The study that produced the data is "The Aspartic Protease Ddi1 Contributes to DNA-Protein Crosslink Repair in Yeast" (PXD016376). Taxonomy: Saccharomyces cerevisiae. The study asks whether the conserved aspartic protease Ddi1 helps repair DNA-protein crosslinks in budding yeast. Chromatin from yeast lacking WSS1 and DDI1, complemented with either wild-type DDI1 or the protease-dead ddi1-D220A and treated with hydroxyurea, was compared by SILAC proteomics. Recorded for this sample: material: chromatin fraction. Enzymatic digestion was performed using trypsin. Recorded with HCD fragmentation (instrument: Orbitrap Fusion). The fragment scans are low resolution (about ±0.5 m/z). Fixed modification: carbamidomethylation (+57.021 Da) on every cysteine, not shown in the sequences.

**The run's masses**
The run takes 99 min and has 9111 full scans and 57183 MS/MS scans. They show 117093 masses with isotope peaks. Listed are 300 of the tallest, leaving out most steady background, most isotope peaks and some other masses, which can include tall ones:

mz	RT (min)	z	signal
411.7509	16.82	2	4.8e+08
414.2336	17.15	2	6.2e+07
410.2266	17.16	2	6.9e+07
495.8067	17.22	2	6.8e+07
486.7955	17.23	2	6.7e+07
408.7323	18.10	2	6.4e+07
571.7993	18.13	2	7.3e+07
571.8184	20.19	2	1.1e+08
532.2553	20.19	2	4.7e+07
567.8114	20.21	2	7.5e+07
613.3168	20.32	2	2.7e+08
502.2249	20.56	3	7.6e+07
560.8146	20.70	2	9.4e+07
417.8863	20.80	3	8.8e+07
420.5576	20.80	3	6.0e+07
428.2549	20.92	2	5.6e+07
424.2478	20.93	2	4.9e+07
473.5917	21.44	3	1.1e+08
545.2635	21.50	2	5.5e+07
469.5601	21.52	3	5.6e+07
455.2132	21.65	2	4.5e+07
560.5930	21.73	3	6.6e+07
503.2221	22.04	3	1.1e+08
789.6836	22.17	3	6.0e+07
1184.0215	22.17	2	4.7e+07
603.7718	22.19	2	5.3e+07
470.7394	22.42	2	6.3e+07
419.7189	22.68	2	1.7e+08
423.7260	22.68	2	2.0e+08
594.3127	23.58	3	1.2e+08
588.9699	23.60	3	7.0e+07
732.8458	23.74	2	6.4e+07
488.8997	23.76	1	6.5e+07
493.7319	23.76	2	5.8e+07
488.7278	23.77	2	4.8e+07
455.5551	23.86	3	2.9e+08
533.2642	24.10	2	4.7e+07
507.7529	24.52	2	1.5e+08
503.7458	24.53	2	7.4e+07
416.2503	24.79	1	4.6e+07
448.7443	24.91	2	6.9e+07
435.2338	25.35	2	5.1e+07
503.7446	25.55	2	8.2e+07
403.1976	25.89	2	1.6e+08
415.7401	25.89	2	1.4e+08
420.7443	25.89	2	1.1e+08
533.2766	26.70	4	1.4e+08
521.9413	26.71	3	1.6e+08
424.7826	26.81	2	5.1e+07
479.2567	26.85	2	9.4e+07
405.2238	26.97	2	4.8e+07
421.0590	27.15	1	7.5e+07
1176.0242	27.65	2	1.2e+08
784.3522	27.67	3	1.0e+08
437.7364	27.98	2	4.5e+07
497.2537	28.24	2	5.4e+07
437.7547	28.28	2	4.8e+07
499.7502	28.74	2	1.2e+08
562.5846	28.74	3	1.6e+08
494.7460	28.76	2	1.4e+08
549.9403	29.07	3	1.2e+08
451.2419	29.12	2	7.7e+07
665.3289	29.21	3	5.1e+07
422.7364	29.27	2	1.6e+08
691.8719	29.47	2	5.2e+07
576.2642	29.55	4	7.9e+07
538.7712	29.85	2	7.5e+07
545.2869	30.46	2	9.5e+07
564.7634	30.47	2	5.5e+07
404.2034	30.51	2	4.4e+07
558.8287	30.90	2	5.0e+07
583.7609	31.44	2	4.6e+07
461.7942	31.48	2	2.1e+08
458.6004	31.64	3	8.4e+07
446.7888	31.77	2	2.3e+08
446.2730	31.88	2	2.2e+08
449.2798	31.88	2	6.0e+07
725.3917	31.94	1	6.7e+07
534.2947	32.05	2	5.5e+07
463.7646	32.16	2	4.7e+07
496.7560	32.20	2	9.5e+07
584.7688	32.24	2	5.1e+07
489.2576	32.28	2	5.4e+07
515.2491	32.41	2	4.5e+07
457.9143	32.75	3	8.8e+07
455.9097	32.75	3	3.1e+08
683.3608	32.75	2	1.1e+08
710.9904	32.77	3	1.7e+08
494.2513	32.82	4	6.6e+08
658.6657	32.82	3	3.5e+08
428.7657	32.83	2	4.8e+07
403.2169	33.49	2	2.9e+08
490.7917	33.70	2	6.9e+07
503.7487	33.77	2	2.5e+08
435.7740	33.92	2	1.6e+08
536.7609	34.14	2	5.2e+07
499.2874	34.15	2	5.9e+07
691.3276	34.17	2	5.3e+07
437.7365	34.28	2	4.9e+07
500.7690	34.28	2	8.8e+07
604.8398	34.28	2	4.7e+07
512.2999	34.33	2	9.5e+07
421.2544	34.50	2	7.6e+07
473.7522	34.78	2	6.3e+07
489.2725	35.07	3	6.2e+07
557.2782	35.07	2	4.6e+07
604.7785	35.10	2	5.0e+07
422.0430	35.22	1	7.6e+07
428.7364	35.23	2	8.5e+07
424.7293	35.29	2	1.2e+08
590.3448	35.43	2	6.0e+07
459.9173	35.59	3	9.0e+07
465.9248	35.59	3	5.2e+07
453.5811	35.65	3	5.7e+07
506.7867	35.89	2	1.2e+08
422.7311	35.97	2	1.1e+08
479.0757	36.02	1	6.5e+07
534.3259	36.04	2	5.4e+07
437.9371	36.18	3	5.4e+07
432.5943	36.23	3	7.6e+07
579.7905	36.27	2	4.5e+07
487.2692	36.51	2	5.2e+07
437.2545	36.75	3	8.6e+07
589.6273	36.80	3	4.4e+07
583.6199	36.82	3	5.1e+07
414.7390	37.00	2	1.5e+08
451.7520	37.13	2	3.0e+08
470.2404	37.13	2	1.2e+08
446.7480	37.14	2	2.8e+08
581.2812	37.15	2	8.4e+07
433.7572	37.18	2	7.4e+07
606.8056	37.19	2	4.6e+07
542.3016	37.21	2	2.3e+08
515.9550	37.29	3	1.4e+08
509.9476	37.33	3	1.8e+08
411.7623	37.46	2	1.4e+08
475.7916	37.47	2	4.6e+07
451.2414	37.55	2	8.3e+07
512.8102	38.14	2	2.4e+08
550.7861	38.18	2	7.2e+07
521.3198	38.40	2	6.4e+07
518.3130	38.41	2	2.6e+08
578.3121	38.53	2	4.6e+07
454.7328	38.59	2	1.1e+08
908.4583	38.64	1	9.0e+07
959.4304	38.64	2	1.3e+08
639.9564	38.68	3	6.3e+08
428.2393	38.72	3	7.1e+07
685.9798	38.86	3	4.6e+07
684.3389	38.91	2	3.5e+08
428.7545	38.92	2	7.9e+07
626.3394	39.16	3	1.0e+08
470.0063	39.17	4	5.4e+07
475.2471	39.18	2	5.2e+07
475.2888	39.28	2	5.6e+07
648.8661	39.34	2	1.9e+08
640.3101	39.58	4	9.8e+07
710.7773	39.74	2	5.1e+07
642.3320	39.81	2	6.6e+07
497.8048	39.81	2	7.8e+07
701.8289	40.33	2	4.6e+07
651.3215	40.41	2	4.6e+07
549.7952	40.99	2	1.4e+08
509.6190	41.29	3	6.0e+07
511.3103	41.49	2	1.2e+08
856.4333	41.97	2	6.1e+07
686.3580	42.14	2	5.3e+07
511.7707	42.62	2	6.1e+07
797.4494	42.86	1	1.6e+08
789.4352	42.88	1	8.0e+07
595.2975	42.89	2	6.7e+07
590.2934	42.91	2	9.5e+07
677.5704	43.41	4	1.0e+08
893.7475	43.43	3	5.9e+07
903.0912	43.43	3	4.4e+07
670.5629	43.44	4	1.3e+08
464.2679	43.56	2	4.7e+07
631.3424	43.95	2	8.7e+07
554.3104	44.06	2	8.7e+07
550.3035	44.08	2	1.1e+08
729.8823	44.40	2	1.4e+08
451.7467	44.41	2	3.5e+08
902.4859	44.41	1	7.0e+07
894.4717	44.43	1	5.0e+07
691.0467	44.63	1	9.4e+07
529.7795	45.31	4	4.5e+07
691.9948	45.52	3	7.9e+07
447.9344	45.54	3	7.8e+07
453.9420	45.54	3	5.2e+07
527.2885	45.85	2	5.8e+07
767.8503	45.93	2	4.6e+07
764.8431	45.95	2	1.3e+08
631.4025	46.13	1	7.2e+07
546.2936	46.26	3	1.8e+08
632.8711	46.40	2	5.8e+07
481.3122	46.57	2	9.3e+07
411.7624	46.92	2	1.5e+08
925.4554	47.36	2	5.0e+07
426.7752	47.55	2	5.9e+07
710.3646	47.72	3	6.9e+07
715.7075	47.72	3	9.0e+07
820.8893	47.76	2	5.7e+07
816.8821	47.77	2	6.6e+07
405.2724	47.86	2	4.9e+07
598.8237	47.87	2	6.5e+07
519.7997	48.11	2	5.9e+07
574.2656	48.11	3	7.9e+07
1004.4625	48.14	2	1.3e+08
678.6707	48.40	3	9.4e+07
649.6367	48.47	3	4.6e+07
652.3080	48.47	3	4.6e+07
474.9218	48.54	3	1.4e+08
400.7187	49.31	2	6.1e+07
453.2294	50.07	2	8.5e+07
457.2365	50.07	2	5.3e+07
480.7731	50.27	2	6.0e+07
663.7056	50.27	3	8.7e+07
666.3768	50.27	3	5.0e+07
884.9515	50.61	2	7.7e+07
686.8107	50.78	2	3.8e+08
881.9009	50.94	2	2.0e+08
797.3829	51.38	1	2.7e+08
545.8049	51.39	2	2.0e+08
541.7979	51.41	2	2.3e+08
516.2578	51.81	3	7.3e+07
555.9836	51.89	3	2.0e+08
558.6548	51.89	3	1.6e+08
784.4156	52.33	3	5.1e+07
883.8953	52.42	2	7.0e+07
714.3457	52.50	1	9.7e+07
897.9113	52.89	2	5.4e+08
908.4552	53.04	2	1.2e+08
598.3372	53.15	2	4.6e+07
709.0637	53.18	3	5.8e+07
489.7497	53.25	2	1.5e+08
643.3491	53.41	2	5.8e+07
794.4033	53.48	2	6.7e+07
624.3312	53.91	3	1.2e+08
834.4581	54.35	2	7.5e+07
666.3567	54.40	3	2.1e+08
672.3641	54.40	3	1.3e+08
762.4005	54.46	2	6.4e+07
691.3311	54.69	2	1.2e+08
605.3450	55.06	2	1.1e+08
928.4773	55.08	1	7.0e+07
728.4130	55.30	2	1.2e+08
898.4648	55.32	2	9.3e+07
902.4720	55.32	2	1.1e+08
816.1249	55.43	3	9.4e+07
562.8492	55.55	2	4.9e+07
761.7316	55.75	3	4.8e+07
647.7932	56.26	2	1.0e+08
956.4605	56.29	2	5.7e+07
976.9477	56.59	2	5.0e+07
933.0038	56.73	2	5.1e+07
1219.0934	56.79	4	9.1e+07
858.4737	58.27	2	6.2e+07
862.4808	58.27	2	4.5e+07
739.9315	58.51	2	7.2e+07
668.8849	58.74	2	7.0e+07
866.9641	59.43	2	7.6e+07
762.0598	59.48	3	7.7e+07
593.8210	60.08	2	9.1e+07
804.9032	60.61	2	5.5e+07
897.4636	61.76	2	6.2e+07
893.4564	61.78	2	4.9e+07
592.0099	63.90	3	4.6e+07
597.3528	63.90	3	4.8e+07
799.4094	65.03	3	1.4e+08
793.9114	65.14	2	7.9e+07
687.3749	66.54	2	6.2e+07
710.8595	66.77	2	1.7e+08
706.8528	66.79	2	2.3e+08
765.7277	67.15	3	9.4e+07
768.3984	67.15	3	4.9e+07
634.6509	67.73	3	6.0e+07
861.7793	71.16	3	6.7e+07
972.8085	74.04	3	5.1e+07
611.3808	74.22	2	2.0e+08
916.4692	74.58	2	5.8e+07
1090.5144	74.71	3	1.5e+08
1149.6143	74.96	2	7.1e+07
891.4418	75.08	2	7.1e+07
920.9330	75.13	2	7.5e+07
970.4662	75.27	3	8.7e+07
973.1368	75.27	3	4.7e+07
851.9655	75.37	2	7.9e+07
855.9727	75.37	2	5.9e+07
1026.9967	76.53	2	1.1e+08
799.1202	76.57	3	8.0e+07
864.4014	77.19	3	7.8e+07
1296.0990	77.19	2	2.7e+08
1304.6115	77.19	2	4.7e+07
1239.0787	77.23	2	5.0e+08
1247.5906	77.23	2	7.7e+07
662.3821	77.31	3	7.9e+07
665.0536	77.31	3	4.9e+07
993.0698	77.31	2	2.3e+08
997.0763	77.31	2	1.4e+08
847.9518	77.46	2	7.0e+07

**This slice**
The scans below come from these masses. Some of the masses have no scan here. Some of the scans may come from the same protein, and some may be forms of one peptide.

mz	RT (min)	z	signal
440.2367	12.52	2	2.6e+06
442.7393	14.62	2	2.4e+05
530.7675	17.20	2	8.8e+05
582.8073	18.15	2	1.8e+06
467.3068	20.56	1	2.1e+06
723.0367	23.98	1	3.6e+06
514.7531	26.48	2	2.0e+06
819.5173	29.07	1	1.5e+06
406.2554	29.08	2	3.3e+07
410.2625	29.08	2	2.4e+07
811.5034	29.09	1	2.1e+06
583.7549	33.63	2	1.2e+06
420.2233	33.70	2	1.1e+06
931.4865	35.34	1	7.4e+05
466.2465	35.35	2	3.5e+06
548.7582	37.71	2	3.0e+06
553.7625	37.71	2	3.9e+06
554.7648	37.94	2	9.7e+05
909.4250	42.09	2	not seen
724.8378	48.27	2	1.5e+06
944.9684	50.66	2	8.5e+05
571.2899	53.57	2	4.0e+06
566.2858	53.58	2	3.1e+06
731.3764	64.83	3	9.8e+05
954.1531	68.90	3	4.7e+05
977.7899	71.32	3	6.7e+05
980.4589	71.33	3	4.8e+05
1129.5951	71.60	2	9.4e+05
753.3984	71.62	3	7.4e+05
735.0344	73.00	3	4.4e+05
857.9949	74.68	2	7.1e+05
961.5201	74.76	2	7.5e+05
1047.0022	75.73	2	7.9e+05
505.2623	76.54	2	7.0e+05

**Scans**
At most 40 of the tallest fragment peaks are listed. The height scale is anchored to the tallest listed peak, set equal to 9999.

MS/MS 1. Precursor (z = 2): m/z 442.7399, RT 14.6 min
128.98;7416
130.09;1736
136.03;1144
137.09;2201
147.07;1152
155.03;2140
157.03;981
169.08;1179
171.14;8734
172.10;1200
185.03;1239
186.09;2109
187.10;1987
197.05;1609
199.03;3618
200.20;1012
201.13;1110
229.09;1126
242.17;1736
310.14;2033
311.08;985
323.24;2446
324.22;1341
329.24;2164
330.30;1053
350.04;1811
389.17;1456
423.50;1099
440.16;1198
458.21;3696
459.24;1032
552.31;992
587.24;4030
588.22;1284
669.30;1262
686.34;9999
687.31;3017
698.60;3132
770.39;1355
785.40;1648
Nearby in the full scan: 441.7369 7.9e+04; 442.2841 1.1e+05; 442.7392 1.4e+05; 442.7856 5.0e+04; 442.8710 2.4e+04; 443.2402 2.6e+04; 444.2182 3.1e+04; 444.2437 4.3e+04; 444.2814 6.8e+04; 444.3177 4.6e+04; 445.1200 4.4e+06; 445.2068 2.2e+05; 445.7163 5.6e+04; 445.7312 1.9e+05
Assigned peaks: y1 = 185.03; y3 = 329.24; y4 = 458.21; y5 = 587.24; y6 = 686.34; y7 = 785.40; b2 = 199.03; y4-H2O = 440.16; y6-NH3 = 669.30; a2 = 171.14; y4+i = 459.24; y5+i = 588.22; y6+i = 687.31
What it could be:
1) VVVEEGSR[+10.0083] - 99%

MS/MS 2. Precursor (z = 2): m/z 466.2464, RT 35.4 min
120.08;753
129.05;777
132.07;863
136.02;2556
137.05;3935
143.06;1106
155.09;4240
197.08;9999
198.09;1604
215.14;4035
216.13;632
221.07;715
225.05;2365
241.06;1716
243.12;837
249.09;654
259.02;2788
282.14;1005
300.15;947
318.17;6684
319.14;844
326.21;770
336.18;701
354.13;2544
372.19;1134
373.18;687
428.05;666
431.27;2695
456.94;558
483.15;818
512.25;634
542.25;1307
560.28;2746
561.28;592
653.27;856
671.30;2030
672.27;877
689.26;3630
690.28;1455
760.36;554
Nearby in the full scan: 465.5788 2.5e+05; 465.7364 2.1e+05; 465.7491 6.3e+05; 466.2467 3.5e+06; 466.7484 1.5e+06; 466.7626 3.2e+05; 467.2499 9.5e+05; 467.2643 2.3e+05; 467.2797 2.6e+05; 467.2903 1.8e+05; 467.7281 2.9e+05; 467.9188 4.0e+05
Assigned peaks: y1 = 155.09; y2 = 318.17; y3 = 431.27; y4 = 560.28; y5 = 689.26; b2 = 243.12; b3 = 372.19; y1-H2O = 137.05; y2-H2O = 300.15; y4-H2O = 542.25; y5-H2O = 671.30; y5-H2O^2 = 336.18; b2-H2O = 225.05; b3-H2O = 354.13; b4-H2O = 483.15; b6-NH3 = 760.36; a2 = 215.14; imm(Y) = 136.02; y4+i = 561.28; y5+i = 690.28
What it could be:
1) ELEELYK[+8.0142] - 99%

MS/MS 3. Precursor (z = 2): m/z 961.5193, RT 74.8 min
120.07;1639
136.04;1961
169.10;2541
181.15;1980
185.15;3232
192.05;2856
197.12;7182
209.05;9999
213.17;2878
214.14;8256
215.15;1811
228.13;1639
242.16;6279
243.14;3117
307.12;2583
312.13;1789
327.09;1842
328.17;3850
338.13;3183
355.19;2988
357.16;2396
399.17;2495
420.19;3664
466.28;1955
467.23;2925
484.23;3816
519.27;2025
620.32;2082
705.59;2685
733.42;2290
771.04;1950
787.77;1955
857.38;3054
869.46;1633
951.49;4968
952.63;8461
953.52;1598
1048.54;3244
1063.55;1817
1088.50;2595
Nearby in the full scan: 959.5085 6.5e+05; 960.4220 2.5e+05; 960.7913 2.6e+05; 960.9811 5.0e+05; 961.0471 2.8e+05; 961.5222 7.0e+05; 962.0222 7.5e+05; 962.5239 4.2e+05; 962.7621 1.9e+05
Assigned peaks: y2 = 307.12; y3 = 420.19; y4 = 519.27; y5 = 620.32; y6 = 733.42; y9 = 1048.54; b2 = 242.16; b3 = 355.19; b4 = 484.23; b3-NH3 = 338.13; b4-H2O = 466.28; b4-NH3 = 467.23; b7-NH3 = 857.38; a2 = 214.14; a3 = 327.09; precursor-H2O^2 = 952.63; imm(Y) = 136.04
What it could be:
1) QILEINYSDILTVLCK - 99%

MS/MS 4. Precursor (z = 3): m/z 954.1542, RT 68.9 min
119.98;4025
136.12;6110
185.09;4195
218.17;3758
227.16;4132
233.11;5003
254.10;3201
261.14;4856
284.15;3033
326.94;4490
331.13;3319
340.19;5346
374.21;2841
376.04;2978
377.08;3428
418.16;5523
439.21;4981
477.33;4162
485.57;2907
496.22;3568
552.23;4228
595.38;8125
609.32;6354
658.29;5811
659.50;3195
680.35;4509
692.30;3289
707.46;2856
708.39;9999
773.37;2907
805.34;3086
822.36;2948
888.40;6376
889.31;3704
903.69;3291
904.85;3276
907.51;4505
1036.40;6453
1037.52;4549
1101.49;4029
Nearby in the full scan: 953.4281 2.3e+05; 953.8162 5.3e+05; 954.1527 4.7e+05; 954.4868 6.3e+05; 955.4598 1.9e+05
Assigned peaks: y2 = 218.17; y3 = 331.13; y4 = 418.16; y8 = 907.51; y9 = 1036.40; y12^2 = 692.30; y14^2 = 822.36; b6 = 658.29; b9-H2O^2 = 485.57; b10 or y19^2 = 1101.49; imm(F) = 119.98; imm(Y) = 136.12; y9+i = 1037.52
What it could be:
1) RTSSILNESIDPYLSFEFNDISIAK as its M+1 isotope - 90%

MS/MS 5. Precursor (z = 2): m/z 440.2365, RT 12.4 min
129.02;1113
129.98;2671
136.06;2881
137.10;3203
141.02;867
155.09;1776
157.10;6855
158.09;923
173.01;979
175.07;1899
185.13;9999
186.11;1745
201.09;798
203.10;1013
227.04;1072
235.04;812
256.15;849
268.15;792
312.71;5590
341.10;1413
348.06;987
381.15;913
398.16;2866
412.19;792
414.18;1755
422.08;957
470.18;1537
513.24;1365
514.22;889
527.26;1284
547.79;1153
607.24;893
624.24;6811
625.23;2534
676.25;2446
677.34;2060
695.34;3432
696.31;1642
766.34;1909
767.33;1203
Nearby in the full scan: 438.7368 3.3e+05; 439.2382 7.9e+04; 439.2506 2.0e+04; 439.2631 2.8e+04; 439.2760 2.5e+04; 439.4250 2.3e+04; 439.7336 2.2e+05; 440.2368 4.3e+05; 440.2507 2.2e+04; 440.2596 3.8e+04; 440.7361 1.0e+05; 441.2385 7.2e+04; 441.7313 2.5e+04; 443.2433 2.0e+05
Assigned peaks: y1 = 155.09; y3 = 381.15; y5 = 624.24; y5^2 = 312.71; y6 = 695.34; b2 = 185.13; b3 = 256.15; y1-H2O = 137.10; y5-NH3 = 607.24; a2 = 157.10; y5+i = 625.23; y6+i = 696.31
What it could be:
1) AIANEPEK[+8.0142] - 95%

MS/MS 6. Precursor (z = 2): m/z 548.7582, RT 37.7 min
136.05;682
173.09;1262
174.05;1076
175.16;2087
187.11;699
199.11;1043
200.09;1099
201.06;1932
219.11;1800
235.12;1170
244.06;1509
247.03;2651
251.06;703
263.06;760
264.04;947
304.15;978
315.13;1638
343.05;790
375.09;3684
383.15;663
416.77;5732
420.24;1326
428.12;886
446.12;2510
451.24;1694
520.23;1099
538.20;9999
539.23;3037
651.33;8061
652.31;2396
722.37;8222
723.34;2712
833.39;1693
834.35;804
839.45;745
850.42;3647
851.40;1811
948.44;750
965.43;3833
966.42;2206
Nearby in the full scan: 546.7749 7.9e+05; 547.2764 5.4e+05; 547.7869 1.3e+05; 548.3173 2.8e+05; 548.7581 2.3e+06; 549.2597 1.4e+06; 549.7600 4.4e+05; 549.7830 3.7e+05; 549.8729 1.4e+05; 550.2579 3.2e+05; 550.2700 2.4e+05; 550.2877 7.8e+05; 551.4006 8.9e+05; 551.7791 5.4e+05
Assigned peaks: y1 = 175.16; y2 = 304.15; y3 = 451.24; y4 = 538.20; y5 = 651.33; y6 = 722.37; y7 = 850.42; y8 = 965.43; b2 = 247.03; b3 = 375.09; b4 = 446.12; y4-H2O = 520.23; y7-NH3 = 833.39; y7-H2O^2 = 416.77; y8-NH3 = 948.44; b4-H2O = 428.12; a2 = 219.11; y4+i = 539.23; y5+i = 652.31; y6+i = 723.34; y7-NH3+i = 834.35; y7+i = 851.40; y8+i = 966.42
What it could be:
1) MDQAISFER - 99%

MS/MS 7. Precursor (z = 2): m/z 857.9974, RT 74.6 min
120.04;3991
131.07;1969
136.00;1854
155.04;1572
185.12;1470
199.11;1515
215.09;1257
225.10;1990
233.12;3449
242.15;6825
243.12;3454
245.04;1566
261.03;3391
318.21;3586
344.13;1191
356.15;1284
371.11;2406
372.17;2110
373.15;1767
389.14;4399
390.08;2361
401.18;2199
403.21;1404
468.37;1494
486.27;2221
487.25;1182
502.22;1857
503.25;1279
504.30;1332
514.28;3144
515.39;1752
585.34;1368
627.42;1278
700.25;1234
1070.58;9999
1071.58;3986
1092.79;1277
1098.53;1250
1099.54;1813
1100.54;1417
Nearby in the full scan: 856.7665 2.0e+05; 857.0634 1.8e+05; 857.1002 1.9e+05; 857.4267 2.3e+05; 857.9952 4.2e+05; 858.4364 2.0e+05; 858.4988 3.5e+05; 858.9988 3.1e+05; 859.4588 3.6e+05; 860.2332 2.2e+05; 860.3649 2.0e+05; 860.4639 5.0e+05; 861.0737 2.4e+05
Assigned peaks: y1 = 155.04; y3 = 373.15; y4 = 486.27; y10 = 1070.58; b2 = 261.03; b3 = 318.21; y3-NH3 = 356.15; b5-H2O = 514.28; b6-H2O = 627.42; a2 = 233.12; a4 = 403.21; a5 = 504.30; imm(F) = 120.04; y10+i = 1071.58
What it could be:
1) IFGITIPVSVSDIAFK[+8.0142] - 90%

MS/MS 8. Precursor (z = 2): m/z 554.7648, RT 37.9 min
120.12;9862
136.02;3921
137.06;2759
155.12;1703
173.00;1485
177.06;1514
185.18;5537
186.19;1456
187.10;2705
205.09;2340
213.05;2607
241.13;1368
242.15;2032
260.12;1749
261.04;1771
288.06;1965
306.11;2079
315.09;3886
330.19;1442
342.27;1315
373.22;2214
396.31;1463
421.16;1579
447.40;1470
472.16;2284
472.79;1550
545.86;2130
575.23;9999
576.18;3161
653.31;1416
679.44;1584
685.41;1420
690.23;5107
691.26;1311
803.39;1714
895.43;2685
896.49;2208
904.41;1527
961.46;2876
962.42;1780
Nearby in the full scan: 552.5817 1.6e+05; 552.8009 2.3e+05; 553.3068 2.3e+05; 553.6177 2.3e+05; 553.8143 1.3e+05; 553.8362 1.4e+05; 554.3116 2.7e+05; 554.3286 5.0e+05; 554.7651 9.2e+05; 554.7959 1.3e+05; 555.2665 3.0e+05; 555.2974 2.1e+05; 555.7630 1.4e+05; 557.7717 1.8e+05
Assigned peaks: y1 = 155.12; y2 = 315.09; y4 = 575.23; y5 = 690.23; y6 = 803.39; y7 = 904.41; y8 = 961.46; b2 = 205.09; b3 = 306.11; b2-H2O = 187.10; a2 = 177.06; b3-H2O or y4^2 = 288.06; precursor-H2O^2 = 545.86; imm(Y) = 136.02; y4+i = 576.18; y5+i = 691.26; y8+i = 962.42
What it could be:
1) FGTIDPYCK[+8.0142] - 99%

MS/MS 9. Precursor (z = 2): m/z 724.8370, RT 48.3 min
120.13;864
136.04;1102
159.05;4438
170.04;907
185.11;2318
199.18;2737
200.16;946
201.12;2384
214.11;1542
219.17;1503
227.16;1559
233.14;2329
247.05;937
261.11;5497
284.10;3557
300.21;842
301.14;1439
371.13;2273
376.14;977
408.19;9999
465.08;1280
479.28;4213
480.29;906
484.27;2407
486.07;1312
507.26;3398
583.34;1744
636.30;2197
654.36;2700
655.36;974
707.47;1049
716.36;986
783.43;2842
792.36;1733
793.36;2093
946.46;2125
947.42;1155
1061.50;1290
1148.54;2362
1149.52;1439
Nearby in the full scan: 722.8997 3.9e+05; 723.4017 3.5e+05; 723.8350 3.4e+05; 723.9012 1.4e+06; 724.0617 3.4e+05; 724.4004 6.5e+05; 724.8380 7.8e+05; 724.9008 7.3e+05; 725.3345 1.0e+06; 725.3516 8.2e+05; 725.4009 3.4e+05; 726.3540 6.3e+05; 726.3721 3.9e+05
Assigned peaks: y1 = 185.11; y2 = 300.21; y4 = 484.27; y5 = 583.34; y6 = 654.36; y7 = 783.43; y8 = 946.46; y9 = 1061.50; y10 = 1148.54; b2 = 301.14; b10 = 1149.52; b2-NH3 = 284.10; b4-NH3 = 486.07; b3-NH3 or y3 = 371.13; imm(Y) = 136.04; y6+i = 655.36
What it could be:
1) WNSDYEAVIADR[+10.0083] - 99%

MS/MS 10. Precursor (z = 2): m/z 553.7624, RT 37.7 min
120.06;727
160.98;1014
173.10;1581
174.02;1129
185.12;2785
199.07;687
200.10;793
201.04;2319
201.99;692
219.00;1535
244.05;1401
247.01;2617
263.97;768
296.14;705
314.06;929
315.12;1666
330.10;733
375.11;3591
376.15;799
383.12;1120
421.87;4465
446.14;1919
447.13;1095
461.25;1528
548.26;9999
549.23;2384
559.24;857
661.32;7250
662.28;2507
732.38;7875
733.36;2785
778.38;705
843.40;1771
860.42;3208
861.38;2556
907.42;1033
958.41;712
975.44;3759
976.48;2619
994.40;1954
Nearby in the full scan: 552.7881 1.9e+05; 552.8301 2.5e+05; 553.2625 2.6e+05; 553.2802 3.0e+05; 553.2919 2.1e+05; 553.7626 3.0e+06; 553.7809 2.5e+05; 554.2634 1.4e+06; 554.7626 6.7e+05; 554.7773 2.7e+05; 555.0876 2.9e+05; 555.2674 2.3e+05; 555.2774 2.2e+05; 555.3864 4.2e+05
Compared with scan 6, this peptide measures about 10.01 Da heavier. The peaks in common include scan 6's b2, b3 and b4. Shifted by that mass: that scan's y1 to 185.12, y2 to 314.06, y3 to 461.25, y4 to 548.26, y5 to 661.32.
Assigned peaks: y1 = 185.12; y2 = 314.06; y3 = 461.25; y4 = 548.26; y5 = 661.32; y6 = 732.38; y7 = 860.42; y8 = 975.44; b2 = 247.01; b3 = 375.11; b4 = 446.14; b5 = 559.24; y2-H2O = 296.14; y7-NH3 = 843.40; y7-H2O^2 = 421.87; y8-NH3 = 958.41; a2 = 219.00; imm(F) = 120.06; b3+i = 376.15; y4+i = 549.23; y5+i = 662.28; y6+i = 733.36; y8+i = 976.48
What it could be:
1) MDQAISFER[+10.0083] - 99%

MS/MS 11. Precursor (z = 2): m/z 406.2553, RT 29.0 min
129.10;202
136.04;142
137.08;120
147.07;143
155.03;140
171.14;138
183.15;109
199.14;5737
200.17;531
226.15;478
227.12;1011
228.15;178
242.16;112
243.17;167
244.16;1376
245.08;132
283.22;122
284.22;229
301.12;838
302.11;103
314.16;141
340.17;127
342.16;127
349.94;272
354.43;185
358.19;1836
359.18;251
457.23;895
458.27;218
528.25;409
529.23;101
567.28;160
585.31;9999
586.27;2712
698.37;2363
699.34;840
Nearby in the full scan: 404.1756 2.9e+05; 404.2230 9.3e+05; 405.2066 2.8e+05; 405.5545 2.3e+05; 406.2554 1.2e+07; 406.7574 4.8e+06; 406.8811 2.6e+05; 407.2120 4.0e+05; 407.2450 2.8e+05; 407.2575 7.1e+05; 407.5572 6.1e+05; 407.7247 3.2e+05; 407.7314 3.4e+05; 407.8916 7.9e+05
Assigned peaks: y2 = 244.16; y3 = 358.19; y4 = 457.23; y5 = 585.31; y6 = 698.37; y6^2 = 349.94; b2 = 227.12; y1-H2O = 129.10; y2-H2O = 226.15; a2 = 199.14; y3+i = 359.18; y4+i = 458.27; y5+i = 586.27; y6+i = 699.34
What it could be:
1) ILQVNPK - 99%

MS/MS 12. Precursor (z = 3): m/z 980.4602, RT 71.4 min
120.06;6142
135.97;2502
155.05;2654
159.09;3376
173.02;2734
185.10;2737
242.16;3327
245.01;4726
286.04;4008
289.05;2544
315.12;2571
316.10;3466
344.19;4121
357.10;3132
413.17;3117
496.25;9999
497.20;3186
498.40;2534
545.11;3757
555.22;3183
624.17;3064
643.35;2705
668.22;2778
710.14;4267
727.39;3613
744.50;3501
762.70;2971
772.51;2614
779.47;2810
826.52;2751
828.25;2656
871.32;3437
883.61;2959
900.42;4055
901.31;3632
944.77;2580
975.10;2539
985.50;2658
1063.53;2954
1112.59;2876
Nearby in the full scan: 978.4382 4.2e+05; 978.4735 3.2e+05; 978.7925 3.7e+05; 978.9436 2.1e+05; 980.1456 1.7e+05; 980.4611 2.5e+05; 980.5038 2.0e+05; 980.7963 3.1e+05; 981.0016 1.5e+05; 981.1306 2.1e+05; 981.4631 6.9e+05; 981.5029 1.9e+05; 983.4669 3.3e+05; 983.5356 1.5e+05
Assigned peaks: y1 = 155.05; y2 = 286.04; y4 = 496.25; y5 = 643.35; y6 = 744.50; y8 = 900.42; y9 = 1063.53; y12^2 = 710.14; b8 = 871.32; y6-NH3 = 727.39; imm(F) = 120.06; imm(Y) = 135.97; y4+i = 497.20
What it could be:
1) QEPGSDEQITEFCQLNYGVTFPIMK[+8.0142] - 90%

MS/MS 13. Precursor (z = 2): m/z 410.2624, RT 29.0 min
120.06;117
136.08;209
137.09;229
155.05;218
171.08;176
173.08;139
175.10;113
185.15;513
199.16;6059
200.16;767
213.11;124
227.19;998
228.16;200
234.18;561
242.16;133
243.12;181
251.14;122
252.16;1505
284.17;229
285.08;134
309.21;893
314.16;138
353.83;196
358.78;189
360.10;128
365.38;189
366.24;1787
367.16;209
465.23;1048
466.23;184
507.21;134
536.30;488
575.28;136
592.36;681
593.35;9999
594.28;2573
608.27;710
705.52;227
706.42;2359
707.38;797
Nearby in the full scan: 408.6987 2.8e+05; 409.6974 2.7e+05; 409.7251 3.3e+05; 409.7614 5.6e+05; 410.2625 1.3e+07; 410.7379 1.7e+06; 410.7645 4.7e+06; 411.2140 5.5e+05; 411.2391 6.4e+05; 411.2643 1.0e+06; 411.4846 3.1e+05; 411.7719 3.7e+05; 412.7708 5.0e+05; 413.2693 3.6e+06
Compared with scan 11, this peptide measures about 8.01 Da heavier. Recurring here: scan 11's b2. Moved by the same mass: that scan's y2 to 252.16, y3 to 366.24, y4 to 465.23, y5 to 593.35, y6 to 706.42.
Assigned peaks: y1 = 155.05; y2 = 252.16; y3 = 366.24; y4 = 465.23; y5 = 593.35; y6 = 706.42; b2 = 227.19; y1-H2O = 137.09; y2-H2O = 234.18; a2 = 199.16; y3+i = 367.16; y4+i = 466.23; y5+i = 594.28; y6+i = 707.38
What it could be:
1) ILQVNPK[+8.0142] - 99%

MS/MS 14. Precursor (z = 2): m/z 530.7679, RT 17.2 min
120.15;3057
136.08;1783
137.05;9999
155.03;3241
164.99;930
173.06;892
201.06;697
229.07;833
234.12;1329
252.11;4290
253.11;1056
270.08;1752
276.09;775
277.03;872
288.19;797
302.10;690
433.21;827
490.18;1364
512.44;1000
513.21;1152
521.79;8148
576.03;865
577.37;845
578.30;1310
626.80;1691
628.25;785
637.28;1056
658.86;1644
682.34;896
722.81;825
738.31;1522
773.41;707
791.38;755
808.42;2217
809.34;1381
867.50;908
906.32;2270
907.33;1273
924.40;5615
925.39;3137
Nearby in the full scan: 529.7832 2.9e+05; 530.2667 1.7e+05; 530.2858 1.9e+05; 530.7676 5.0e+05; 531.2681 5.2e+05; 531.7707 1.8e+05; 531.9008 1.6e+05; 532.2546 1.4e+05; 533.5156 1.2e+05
Assigned peaks: y1 = 155.03; y2 = 270.08; y3 = 433.21; y4 = 490.18; y5 = 637.28; y6 = 738.31; y7 = 867.50; y8 = 924.40; b6 = 628.25; b7 = 791.38; b8 = 906.32; y1-H2O = 137.05; y2-H2O = 252.11; b7-H2O = 773.41; precursor-H2O^2 = 521.79; imm(F) = 120.15; imm(Y) = 136.08; y8+i = 925.39
What it could be:
1) K[+8.0142]GETFGYDK[+8.0142] - 99%

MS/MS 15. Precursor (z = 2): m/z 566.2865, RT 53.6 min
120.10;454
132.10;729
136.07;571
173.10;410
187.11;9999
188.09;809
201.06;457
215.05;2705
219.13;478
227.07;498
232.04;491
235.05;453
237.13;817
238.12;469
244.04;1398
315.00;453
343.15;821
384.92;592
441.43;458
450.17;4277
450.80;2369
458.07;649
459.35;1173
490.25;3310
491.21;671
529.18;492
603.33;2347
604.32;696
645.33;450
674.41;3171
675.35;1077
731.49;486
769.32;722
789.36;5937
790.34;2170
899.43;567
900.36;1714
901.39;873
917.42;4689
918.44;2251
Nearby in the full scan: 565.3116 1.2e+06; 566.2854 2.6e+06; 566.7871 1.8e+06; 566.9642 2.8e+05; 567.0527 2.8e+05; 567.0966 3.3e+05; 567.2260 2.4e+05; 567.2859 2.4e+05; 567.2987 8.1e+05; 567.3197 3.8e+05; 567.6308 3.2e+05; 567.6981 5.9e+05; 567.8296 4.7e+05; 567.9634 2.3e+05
Assigned peaks: y1 = 132.10; y2 = 219.13; y4 = 490.25; y5 = 603.33; y6 = 674.41; y7 = 789.36; y8 = 917.42; y8^2 = 459.35; b2 = 215.05; b3 = 343.15; b4 = 458.07; b5 = 529.18; y2-H2O = 201.06; y8-H2O = 899.43; y8-NH3 = 900.36; y8-H2O^2 = 450.17; a2 = 187.11; a3 = 315.00; y4+i = 491.21; y5+i = 604.32; y6+i = 675.35; y7+i = 790.34; y8-NH3+i = 901.39; y8+i = 918.44
What it could be:
1) DVQDAIRDSL - 99%

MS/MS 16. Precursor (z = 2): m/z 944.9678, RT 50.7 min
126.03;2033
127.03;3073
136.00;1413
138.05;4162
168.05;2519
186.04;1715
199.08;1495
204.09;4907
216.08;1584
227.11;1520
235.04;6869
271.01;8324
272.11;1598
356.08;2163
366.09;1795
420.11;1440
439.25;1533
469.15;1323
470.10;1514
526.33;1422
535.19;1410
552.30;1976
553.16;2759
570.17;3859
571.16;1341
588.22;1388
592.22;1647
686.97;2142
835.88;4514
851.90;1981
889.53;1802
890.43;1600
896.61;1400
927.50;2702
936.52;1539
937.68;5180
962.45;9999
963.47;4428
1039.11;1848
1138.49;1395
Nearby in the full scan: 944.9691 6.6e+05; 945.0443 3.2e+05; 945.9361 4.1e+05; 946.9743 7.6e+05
Assigned peaks: y2 = 204.09; y4 = 420.11; y6 = 592.22; y9 = 962.45; b3 = 272.11; b6 = 588.22; b9 = 927.50; y2-H2O = 186.04; b5-H2O = 469.15; b5-NH3 = 470.10; b6-H2O = 570.17; y9+i = 963.47
What it could be:
1) IGTNTTPEIPSWATSEGK - 90%

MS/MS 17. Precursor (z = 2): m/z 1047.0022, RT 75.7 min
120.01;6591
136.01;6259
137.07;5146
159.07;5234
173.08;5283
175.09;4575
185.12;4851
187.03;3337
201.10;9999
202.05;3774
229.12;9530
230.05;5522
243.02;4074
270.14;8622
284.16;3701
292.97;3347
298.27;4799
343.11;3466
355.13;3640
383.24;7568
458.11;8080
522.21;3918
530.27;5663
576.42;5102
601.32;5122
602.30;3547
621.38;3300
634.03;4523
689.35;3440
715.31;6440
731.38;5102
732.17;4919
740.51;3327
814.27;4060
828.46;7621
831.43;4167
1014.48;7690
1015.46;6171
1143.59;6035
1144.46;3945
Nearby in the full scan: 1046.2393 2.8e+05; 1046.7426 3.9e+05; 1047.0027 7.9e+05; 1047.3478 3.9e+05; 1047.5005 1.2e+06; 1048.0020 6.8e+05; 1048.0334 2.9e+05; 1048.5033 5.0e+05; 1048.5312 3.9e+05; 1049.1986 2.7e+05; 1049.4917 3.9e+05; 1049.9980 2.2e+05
Assigned peaks: y2 = 270.14; y3 = 383.24; y4 = 530.27; y5 = 601.32; y6 = 715.31; y7 = 828.46; y8 = 1014.48; y9 = 1143.59; b2 = 229.12; b3 = 343.11; b4 = 458.11; b5 = 621.38; a2 = 201.10; imm(F) = 120.01; imm(Y) = 136.01; imm(W) = 159.07; y8+i = 1015.46; y9+i = 1144.46
What it could be:
1) VENDYESLEWLNAFLDK[+8.0142] - 99%

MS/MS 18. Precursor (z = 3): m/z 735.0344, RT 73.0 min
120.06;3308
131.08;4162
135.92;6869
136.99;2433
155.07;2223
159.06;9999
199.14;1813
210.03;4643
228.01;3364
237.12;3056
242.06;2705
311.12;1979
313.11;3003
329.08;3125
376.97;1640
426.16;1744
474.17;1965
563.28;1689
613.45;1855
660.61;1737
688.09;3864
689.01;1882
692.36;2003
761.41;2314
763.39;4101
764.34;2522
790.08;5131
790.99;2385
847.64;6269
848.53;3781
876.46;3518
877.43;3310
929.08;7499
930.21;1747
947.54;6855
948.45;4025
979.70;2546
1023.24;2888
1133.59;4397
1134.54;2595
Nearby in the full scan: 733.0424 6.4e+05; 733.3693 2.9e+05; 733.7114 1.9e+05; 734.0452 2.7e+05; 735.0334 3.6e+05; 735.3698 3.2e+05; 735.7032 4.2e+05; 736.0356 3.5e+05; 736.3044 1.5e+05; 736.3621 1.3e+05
Assigned peaks: y1 = 155.07; y2 = 242.06; y3 = 313.11; y4 = 426.16; y5 = 563.28; y6 = 692.36; y7 = 763.39; y8 = 876.46; y9 = 947.54; y9^2 = 474.17; y10 = 1133.59; y13^2 = 688.09; y14^2 = 761.41; y15^2 = 790.08; y16^2 = 847.64; y17^2 = 929.08; y18^2 = 979.70; y19^2 = 1023.24; b4-H2O = 329.08; a2 = 131.08; imm(F) = 120.06; imm(Y) = 135.92; y7+i = 764.34; y9+i = 948.45; y10+i = 1134.54
What it could be:
1) GTSTYDGFGLAWAIAEHIASK[+8.0142] - 99%

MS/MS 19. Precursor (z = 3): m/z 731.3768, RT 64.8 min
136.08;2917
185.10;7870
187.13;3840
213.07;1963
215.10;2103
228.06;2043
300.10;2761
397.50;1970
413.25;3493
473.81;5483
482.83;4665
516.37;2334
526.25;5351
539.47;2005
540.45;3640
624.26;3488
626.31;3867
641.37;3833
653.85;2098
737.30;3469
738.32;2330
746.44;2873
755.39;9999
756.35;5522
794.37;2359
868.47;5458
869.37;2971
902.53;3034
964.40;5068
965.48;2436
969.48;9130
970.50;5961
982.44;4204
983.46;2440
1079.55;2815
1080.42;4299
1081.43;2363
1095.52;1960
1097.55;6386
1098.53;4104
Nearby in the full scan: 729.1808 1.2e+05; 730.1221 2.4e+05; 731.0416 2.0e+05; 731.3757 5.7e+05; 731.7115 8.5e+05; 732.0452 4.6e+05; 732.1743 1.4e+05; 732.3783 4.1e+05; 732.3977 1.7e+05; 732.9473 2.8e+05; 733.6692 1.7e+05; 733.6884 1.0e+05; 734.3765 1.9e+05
Assigned peaks: y1 = 185.10; y2 = 300.10; y3 = 413.25; y4 = 526.25; y5 = 641.37; y6 = 755.39; y7 = 868.47; y8 = 969.48; y9 = 1097.55; b6 = 624.26; b7 = 737.30; b8 = 794.37; b8^2 = 397.50; b10 = 982.44; b11 = 1095.52; y9-H2O = 1079.55; b10-H2O^2 = 482.83; b11-H2O^2 = 539.47; b13-H2O^2 = 653.85; y6+i = 756.35; y7+i = 869.37; y8+i = 970.50; b10+i = 983.46; y9+i = 1098.53
What it could be:
1) DGK[+8.0142]GEEIGSTIQTLNDLIDR[+10.0083] - 99%

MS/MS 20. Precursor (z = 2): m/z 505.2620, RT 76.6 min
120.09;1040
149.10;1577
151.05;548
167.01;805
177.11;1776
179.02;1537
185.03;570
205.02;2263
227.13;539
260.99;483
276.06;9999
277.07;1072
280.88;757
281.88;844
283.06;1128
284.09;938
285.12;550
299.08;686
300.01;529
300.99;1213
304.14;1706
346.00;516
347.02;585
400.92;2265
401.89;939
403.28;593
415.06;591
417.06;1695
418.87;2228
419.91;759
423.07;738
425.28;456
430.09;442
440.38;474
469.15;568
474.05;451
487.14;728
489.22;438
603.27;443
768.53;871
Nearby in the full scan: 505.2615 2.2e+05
Assigned peaks: y1 = 179.02; y2 = 276.06; y3 = 423.07; b2 = 205.02; b3 = 304.14; b4 = 417.06; a2 = 177.11; imm(F) = 120.09
What it could be:
1) GFVILGFPC - 99%

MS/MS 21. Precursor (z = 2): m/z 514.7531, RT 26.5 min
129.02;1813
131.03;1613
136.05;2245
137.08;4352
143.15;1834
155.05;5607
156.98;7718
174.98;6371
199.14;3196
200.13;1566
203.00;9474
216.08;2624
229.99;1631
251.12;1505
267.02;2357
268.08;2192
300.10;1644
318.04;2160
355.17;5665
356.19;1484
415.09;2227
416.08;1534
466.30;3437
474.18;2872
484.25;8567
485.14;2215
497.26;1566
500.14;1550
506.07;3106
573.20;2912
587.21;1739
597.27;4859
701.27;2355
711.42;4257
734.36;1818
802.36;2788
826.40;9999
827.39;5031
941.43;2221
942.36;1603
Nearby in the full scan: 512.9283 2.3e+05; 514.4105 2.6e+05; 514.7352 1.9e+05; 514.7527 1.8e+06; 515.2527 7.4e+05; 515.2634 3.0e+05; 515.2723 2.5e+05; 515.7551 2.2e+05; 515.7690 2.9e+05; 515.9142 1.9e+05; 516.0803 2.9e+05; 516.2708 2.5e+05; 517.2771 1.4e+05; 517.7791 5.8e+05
Assigned peaks: y1 = 155.05; y3 = 355.17; y4 = 484.25; y5 = 597.27; y6 = 711.42; y7 = 826.40; y8 = 941.43; b2 = 203.00; b3 = 318.04; y1-H2O = 137.08; y2-NH3 = 251.12; b3-H2O = 300.10; b4-NH3 = 415.09; a2 = 174.98; precursor-H2O^2 = 506.07; y4+i = 485.14; y7+i = 827.39; y8+i = 942.36
What it could be:
1) SDDNIESIK[+8.0142] - 99%

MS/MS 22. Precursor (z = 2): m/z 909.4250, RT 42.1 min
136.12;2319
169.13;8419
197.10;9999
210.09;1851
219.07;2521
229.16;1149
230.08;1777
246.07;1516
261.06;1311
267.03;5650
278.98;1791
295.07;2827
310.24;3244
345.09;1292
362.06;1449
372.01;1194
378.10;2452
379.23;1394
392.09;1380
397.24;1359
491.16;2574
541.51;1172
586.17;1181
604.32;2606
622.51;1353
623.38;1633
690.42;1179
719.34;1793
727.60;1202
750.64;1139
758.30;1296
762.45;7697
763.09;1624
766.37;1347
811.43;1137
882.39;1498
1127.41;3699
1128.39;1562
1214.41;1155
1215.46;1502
Assigned peaks: y2 = 261.06; y6 = 719.34; y7 = 882.39; y10 = 1127.41; y11 = 1214.41; y14^2 = 762.45; b2 = 295.07; b3 = 392.09; b4 = 491.16; a2 = 267.03; y5-H2O or b5-H2O = 586.17; y5 or b5 = 604.32; y10+i = 1128.39
What it could be:
1) YMPVISGSTYDNTQNK - 99%

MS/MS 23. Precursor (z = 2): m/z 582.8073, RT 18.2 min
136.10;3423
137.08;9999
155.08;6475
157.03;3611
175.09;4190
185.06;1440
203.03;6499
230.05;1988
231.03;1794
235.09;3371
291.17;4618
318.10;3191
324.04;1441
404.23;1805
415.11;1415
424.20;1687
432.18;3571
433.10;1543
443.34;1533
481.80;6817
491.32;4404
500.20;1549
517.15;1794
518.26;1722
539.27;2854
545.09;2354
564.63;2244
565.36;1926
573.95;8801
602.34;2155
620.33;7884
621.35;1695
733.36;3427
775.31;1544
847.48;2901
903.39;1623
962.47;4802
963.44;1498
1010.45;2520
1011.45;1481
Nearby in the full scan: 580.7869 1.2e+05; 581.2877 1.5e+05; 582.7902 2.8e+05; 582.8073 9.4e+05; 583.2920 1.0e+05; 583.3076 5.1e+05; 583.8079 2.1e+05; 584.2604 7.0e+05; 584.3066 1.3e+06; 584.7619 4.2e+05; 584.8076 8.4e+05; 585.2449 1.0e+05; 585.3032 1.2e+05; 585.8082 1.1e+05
Relative to scan 21, this peptide measures about 136.11 Da heavier. Recurring here: scan 21's b2, b3 and y1. Shifted by that mass: that scan's y3 to 491.32 (y4 here), y4 to 620.33 (y5 here), y5 to 733.36 (y6 here), y6 to 847.48 (y7 here), y7 to 962.47 (y8 here).
Assigned peaks: y1 = 155.08; y2 = 291.17; y3 = 404.23; y4 = 491.32; y5 = 620.33; y6 = 733.36; y7 = 847.48; y7^2 = 424.20; y8 = 962.47; y8^2 = 481.80; y9^2 = 539.27; b2 = 203.03; b3 = 318.10; b4 = 432.18; b5 = 545.09; b9 = 1010.45; y1-H2O = 137.08; y5-H2O = 602.34; b2-H2O = 185.06; b4-NH3 = 415.11; a2 = 175.09; a5 = 517.15; precursor-H2O^2 = 573.95; y5+i = 621.35; y8+i = 963.44; b9+i = 1011.45
What it could be:
1) SDDNIESIK[+8.0142]K[+8.0142] - 99%

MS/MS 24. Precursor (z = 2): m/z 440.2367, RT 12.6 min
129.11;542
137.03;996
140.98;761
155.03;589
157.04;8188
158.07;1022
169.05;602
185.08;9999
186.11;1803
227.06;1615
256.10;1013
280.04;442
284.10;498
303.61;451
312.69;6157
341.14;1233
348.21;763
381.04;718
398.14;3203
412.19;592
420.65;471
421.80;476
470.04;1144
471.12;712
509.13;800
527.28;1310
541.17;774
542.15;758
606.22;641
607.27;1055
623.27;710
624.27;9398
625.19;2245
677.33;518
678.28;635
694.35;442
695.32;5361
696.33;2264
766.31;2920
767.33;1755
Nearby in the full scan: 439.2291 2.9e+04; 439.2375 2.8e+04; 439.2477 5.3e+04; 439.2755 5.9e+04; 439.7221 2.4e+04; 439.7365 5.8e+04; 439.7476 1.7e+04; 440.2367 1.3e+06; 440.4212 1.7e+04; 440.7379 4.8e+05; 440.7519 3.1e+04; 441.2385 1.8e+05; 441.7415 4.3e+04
Same precursor as scan 5 and at about the same time. Recurring here: scan 5's b2, b3, y1, y3, y5, y5^2 and y6.
Assigned peaks: y1 = 155.03; y2 = 284.10; y3 = 381.04; y5 = 624.27; y5^2 = 312.69; y6 = 695.32; y6^2 = 348.21; b2 = 185.08; b3 = 256.10; y1-H2O = 137.03; y5-H2O = 606.22; y5-NH3 = 607.27; y5-H2O^2 = 303.61; y6-H2O = 677.33; y6-NH3 = 678.28; a2 = 157.04; y5+i = 625.19; y6+i = 696.33
What it could be:
1) AIANEPEK[+8.0142] - 99%

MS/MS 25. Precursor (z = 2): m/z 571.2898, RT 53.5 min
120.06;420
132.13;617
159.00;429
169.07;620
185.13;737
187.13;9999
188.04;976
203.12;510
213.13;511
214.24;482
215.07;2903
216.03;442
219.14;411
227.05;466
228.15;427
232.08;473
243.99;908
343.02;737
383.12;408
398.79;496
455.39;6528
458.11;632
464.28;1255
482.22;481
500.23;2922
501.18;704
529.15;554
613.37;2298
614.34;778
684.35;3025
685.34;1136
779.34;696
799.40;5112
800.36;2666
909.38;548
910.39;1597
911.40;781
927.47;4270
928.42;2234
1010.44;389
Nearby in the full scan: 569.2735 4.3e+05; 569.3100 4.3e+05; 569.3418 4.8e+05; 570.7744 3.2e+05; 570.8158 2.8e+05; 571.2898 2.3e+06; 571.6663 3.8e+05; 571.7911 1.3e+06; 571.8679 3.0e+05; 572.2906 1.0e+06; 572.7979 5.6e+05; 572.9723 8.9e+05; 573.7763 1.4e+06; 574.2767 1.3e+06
Compared with scan 15, this peptide measures about 10.01 Da heavier. The peaks in common include scan 15's b2, b4, b5, y1 and y2. Moved by the same mass: scan 15's y4 to 500.23, y5 to 613.37, y6 to 684.35, y7 to 799.40, y8 to 927.47.
Assigned peaks: y1 = 132.13; y2 = 219.14; y4 = 500.23; y5 = 613.37; y6 = 684.35; y7 = 799.40; y8 = 927.47; y8^2 = 464.28; b2 = 215.07; b4 = 458.11; b5 = 529.15; b9 = 1010.44; y4-H2O = 482.22; y8-H2O = 909.38; y8-NH3 = 910.39; y8-H2O^2 = 455.39; a2 = 187.13; y6+i = 685.34; y7+i = 800.36; y8-NH3+i = 911.40; y8+i = 928.42
What it could be:
1) DVQDAIR[+10.0083]DSL - 99%

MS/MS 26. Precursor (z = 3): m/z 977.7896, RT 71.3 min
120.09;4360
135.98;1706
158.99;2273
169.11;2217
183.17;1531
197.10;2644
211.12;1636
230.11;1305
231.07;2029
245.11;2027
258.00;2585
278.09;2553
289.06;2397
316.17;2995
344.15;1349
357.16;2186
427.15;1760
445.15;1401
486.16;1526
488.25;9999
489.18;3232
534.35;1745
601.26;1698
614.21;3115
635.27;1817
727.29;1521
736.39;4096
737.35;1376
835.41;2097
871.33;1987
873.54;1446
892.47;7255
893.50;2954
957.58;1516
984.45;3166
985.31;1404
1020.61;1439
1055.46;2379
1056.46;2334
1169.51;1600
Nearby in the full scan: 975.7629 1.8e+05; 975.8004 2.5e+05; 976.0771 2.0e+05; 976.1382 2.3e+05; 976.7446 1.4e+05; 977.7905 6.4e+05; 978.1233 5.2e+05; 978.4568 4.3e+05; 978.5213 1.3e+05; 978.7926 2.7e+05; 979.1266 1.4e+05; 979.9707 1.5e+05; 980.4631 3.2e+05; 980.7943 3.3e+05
Relative to scan 12, the neutral mass is about 8.01 Da lighter. Recurring here: that scan's b8. Moved by the same mass: scan 12's y2 to 278.09, y4 to 488.25, y5 to 635.27, y6 to 736.39, y8 to 892.47.
Assigned peaks: y2 = 278.09; y4 = 488.25; y5 = 635.27; y6 = 736.39; y7 = 835.41; y8 = 892.47; y9 = 1055.46; y10 = 1169.51; b2 = 258.00; b6 = 614.21; b8 = 871.33; b9 = 984.45; b17^2 = 1020.61; a2 = 230.11; imm(F) = 120.09; imm(Y) = 135.98; y4+i = 489.18; y6+i = 737.35; y8+i = 893.50; b9+i = 985.31
What it could be:
1) QEPGSDEQITEFCQLNYGVTFPIMK - 99%

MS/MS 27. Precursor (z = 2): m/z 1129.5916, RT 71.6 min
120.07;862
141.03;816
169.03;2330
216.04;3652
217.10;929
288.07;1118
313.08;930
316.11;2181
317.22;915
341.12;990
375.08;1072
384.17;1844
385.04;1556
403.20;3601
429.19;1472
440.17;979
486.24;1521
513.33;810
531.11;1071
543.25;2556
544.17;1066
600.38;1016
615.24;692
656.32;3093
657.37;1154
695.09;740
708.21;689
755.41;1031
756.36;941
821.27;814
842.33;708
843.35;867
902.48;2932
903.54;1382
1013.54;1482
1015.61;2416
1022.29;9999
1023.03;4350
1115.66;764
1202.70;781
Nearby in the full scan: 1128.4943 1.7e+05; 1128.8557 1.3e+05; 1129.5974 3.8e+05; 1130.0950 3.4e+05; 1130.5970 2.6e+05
Assigned peaks: y5 = 429.19; y6 = 486.24; y7 = 543.25; y8 = 656.32; y9 = 755.41; y10 = 902.48; y11 = 1015.61; y17^2 = 821.27; y21^2 = 1022.29; b2 = 216.04; b3 = 313.08; b4 = 384.17; b5 = 531.11; b5-H2O = 513.33; b6-H2O = 600.38; imm(F) = 120.07; y7+i = 544.17; y8+i = 657.37; y10+i = 903.54
What it could be:
1) SQPAFSPDQVSVIFVLGGPGAGK - 99%

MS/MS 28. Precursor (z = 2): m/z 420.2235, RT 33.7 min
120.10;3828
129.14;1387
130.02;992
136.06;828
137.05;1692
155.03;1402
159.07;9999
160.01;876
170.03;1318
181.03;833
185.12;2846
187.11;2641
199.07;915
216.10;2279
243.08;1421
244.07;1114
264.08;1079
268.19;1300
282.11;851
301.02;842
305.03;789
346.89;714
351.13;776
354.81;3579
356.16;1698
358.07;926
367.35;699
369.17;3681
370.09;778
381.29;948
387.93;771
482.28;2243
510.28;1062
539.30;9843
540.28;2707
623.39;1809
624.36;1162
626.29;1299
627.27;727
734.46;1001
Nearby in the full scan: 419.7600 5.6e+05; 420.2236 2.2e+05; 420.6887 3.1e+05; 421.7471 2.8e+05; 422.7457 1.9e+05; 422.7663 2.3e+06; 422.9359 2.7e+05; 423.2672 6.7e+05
Assigned peaks: y1 = 185.12; y2 = 282.11; y3 = 369.17; y4 = 482.28; y5 = 539.30; b3 = 301.02; b4 = 358.07; y2-H2O = 264.08; y3-H2O = 351.13; imm(W) = 159.07; y3+i = 370.09
What it could be:
1) GGWGISPR[+10.0083] - 99%

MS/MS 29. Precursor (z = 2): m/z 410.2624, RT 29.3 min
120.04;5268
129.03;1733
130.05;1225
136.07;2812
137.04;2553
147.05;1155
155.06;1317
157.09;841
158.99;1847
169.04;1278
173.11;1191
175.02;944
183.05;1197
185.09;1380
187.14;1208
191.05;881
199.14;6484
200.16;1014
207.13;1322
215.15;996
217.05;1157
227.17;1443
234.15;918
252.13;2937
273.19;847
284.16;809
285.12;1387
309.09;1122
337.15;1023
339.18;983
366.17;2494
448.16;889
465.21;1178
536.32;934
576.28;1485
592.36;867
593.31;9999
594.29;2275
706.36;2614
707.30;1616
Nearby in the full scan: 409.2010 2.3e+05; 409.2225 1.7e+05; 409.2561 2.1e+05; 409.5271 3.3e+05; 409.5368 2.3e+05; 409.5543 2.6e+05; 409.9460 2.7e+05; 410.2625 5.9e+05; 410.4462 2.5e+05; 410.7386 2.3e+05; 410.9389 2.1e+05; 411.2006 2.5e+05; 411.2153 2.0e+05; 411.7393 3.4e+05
Same precursor as scan 13 and at about the same time. Shared peaks include scan 13's b2, y1, y2, y3, y4, y5 and y6.
Assigned peaks: y1 = 155.06; y2 = 252.13; y3 = 366.17; y4 = 465.21; y5 = 593.31; y6 = 706.36; b2 = 227.17; y2-H2O = 234.15; y5-NH3 = 576.28; b3-H2O = 337.15; a2 = 199.14; y5+i = 594.29
What it could be:
1) ILQVNPK[+8.0142] - 99%

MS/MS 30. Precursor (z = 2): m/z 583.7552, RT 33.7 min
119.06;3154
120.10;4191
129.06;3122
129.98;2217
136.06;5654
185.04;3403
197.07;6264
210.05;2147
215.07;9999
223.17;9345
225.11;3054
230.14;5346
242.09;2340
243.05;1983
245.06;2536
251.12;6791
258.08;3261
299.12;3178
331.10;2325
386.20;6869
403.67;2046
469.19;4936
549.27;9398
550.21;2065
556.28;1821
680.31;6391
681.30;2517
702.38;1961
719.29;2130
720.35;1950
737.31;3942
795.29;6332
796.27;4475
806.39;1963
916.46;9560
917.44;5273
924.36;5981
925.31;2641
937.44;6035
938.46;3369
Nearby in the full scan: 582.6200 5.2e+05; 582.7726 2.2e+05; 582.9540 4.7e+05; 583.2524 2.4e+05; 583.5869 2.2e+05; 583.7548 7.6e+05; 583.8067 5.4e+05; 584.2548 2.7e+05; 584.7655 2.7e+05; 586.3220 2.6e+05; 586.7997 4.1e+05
Assigned peaks: y1 = 185.04; y2 = 299.12; y3 = 386.20; y4 = 549.27; y5 = 680.31; y6 = 795.29; y7 = 924.36; b2-H2O = 225.11; b4-H2O = 469.19; a2 = 215.07; imm(Y) = 136.06; y4+i = 550.21; y5+i = 681.30; y7+i = 925.31
What it could be:
1) ELEDMYSNR[+10.0083] - 99%

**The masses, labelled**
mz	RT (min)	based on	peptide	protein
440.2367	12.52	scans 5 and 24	AIANEPEK[+8.0142]	MSH2
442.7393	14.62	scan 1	VVVEEGSR[+10.0083]	TCB1
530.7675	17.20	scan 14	K[+8.0142]GETFGYDK[+8.0142]	OPT1
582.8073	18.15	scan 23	SDDNIESIK[+8.0142]K[+8.0142]	URA6
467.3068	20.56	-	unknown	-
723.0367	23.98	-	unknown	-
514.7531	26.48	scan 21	SDDNIESIK[+8.0142]	URA6
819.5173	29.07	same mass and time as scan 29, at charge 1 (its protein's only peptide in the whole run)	ILQVNPK[+8.0142]	VHS1 (rests on one peptide)
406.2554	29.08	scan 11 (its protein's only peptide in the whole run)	ILQVNPK	VHS1 (rests on one peptide)
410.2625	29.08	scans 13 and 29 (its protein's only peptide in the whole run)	ILQVNPK[+8.0142]	VHS1 (rests on one peptide)
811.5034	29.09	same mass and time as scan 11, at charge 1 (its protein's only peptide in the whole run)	ILQVNPK	VHS1 (rests on one peptide)
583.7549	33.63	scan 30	ELEDMYSNR[+10.0083]	TCB1
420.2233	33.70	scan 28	GGWGISPR[+10.0083]	PPH21 (or a close relative)
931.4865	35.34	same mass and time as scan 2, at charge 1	ELEELYK[+8.0142]	GPX2
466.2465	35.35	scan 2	ELEELYK[+8.0142]	GPX2
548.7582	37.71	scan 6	MDQAISFER	URA6
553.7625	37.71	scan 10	MDQAISFER[+10.0083]	URA6
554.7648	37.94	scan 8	FGTIDPYCK[+8.0142]	TCB1
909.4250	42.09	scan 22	YMPVISGSTYDNTQNK	OPT1
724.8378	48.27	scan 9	WNSDYEAVIADR[+10.0083]	TCB1
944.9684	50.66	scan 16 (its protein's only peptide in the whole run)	IGTNTTPEIPSWATSEGK	STE11 (rests on one peptide)
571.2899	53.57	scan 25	DVQDAIR[+10.0083]DSL	URA6
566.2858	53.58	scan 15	DVQDAIRDSL	URA6
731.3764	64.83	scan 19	DGK[+8.0142]GEEIGSTIQTLNDLIDR[+10.0083]	TCB1
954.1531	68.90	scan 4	RTSSILNESIDPYLSFEFNDISIAK as its M+1 isotope	TCB1
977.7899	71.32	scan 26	QEPGSDEQITEFCQLNYGVTFPIMK	GPX2
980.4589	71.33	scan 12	QEPGSDEQITEFCQLNYGVTFPIMK[+8.0142]	GPX2
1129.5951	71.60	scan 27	SQPAFSPDQVSVIFVLGGPGAGK	URA6
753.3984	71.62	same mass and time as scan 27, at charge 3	SQPAFSPDQVSVIFVLGGPGAGK	URA6
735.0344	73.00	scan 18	GTSTYDGFGLAWAIAEHIASK[+8.0142]	MSH2
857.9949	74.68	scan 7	IFGITIPVSVSDIAFK[+8.0142]	TCB1
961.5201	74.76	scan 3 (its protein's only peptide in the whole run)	QILEINYSDILTVLCK	TY2B-DR2 (or a close relative) (rests on one peptide)
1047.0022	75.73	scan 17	VENDYESLEWLNAFLDK[+8.0142]	TCB1
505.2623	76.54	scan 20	GFVILGFPC	GPX2

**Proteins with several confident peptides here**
- Scans 1, 4, 7, 8, 9, 17, 19 and 30: 8 peptides of Tricalbin-1 (TCB1, Q12466). These scans cover residues 169-185, 282-297, 400-424, 533-540, 575-586, 597-616, 676-684 and 840-848 of its 1186 residues.
- Scans 2, 12, 20 and 26: 3 peptides of Glutathione peroxidase-like peroxiredoxin 2 (GPX2, P38143). These scans cover residues 45-51, 57-65 and 71-95 of its 162 residues.
- Scans 5, 18 and 24: 2 peptides of DNA mismatch repair protein MSH2 (MSH2, P25847). These scans cover residues 772-792 and 943-950 of its 964 residues.
- Scans 6, 10, 15, 21, 23, 25 and 27: 5 peptides of Uridylate kinase (URA6, P15700). These scans cover residues 7-29, 109-117, 149-158 and 195-204 of its 204 residues.
- Scans 14 and 22: 2 peptides of Oligopeptide transporter 1 (OPT1, P40897). These scans cover residues 383-398 and 789-797 of its 799 residues.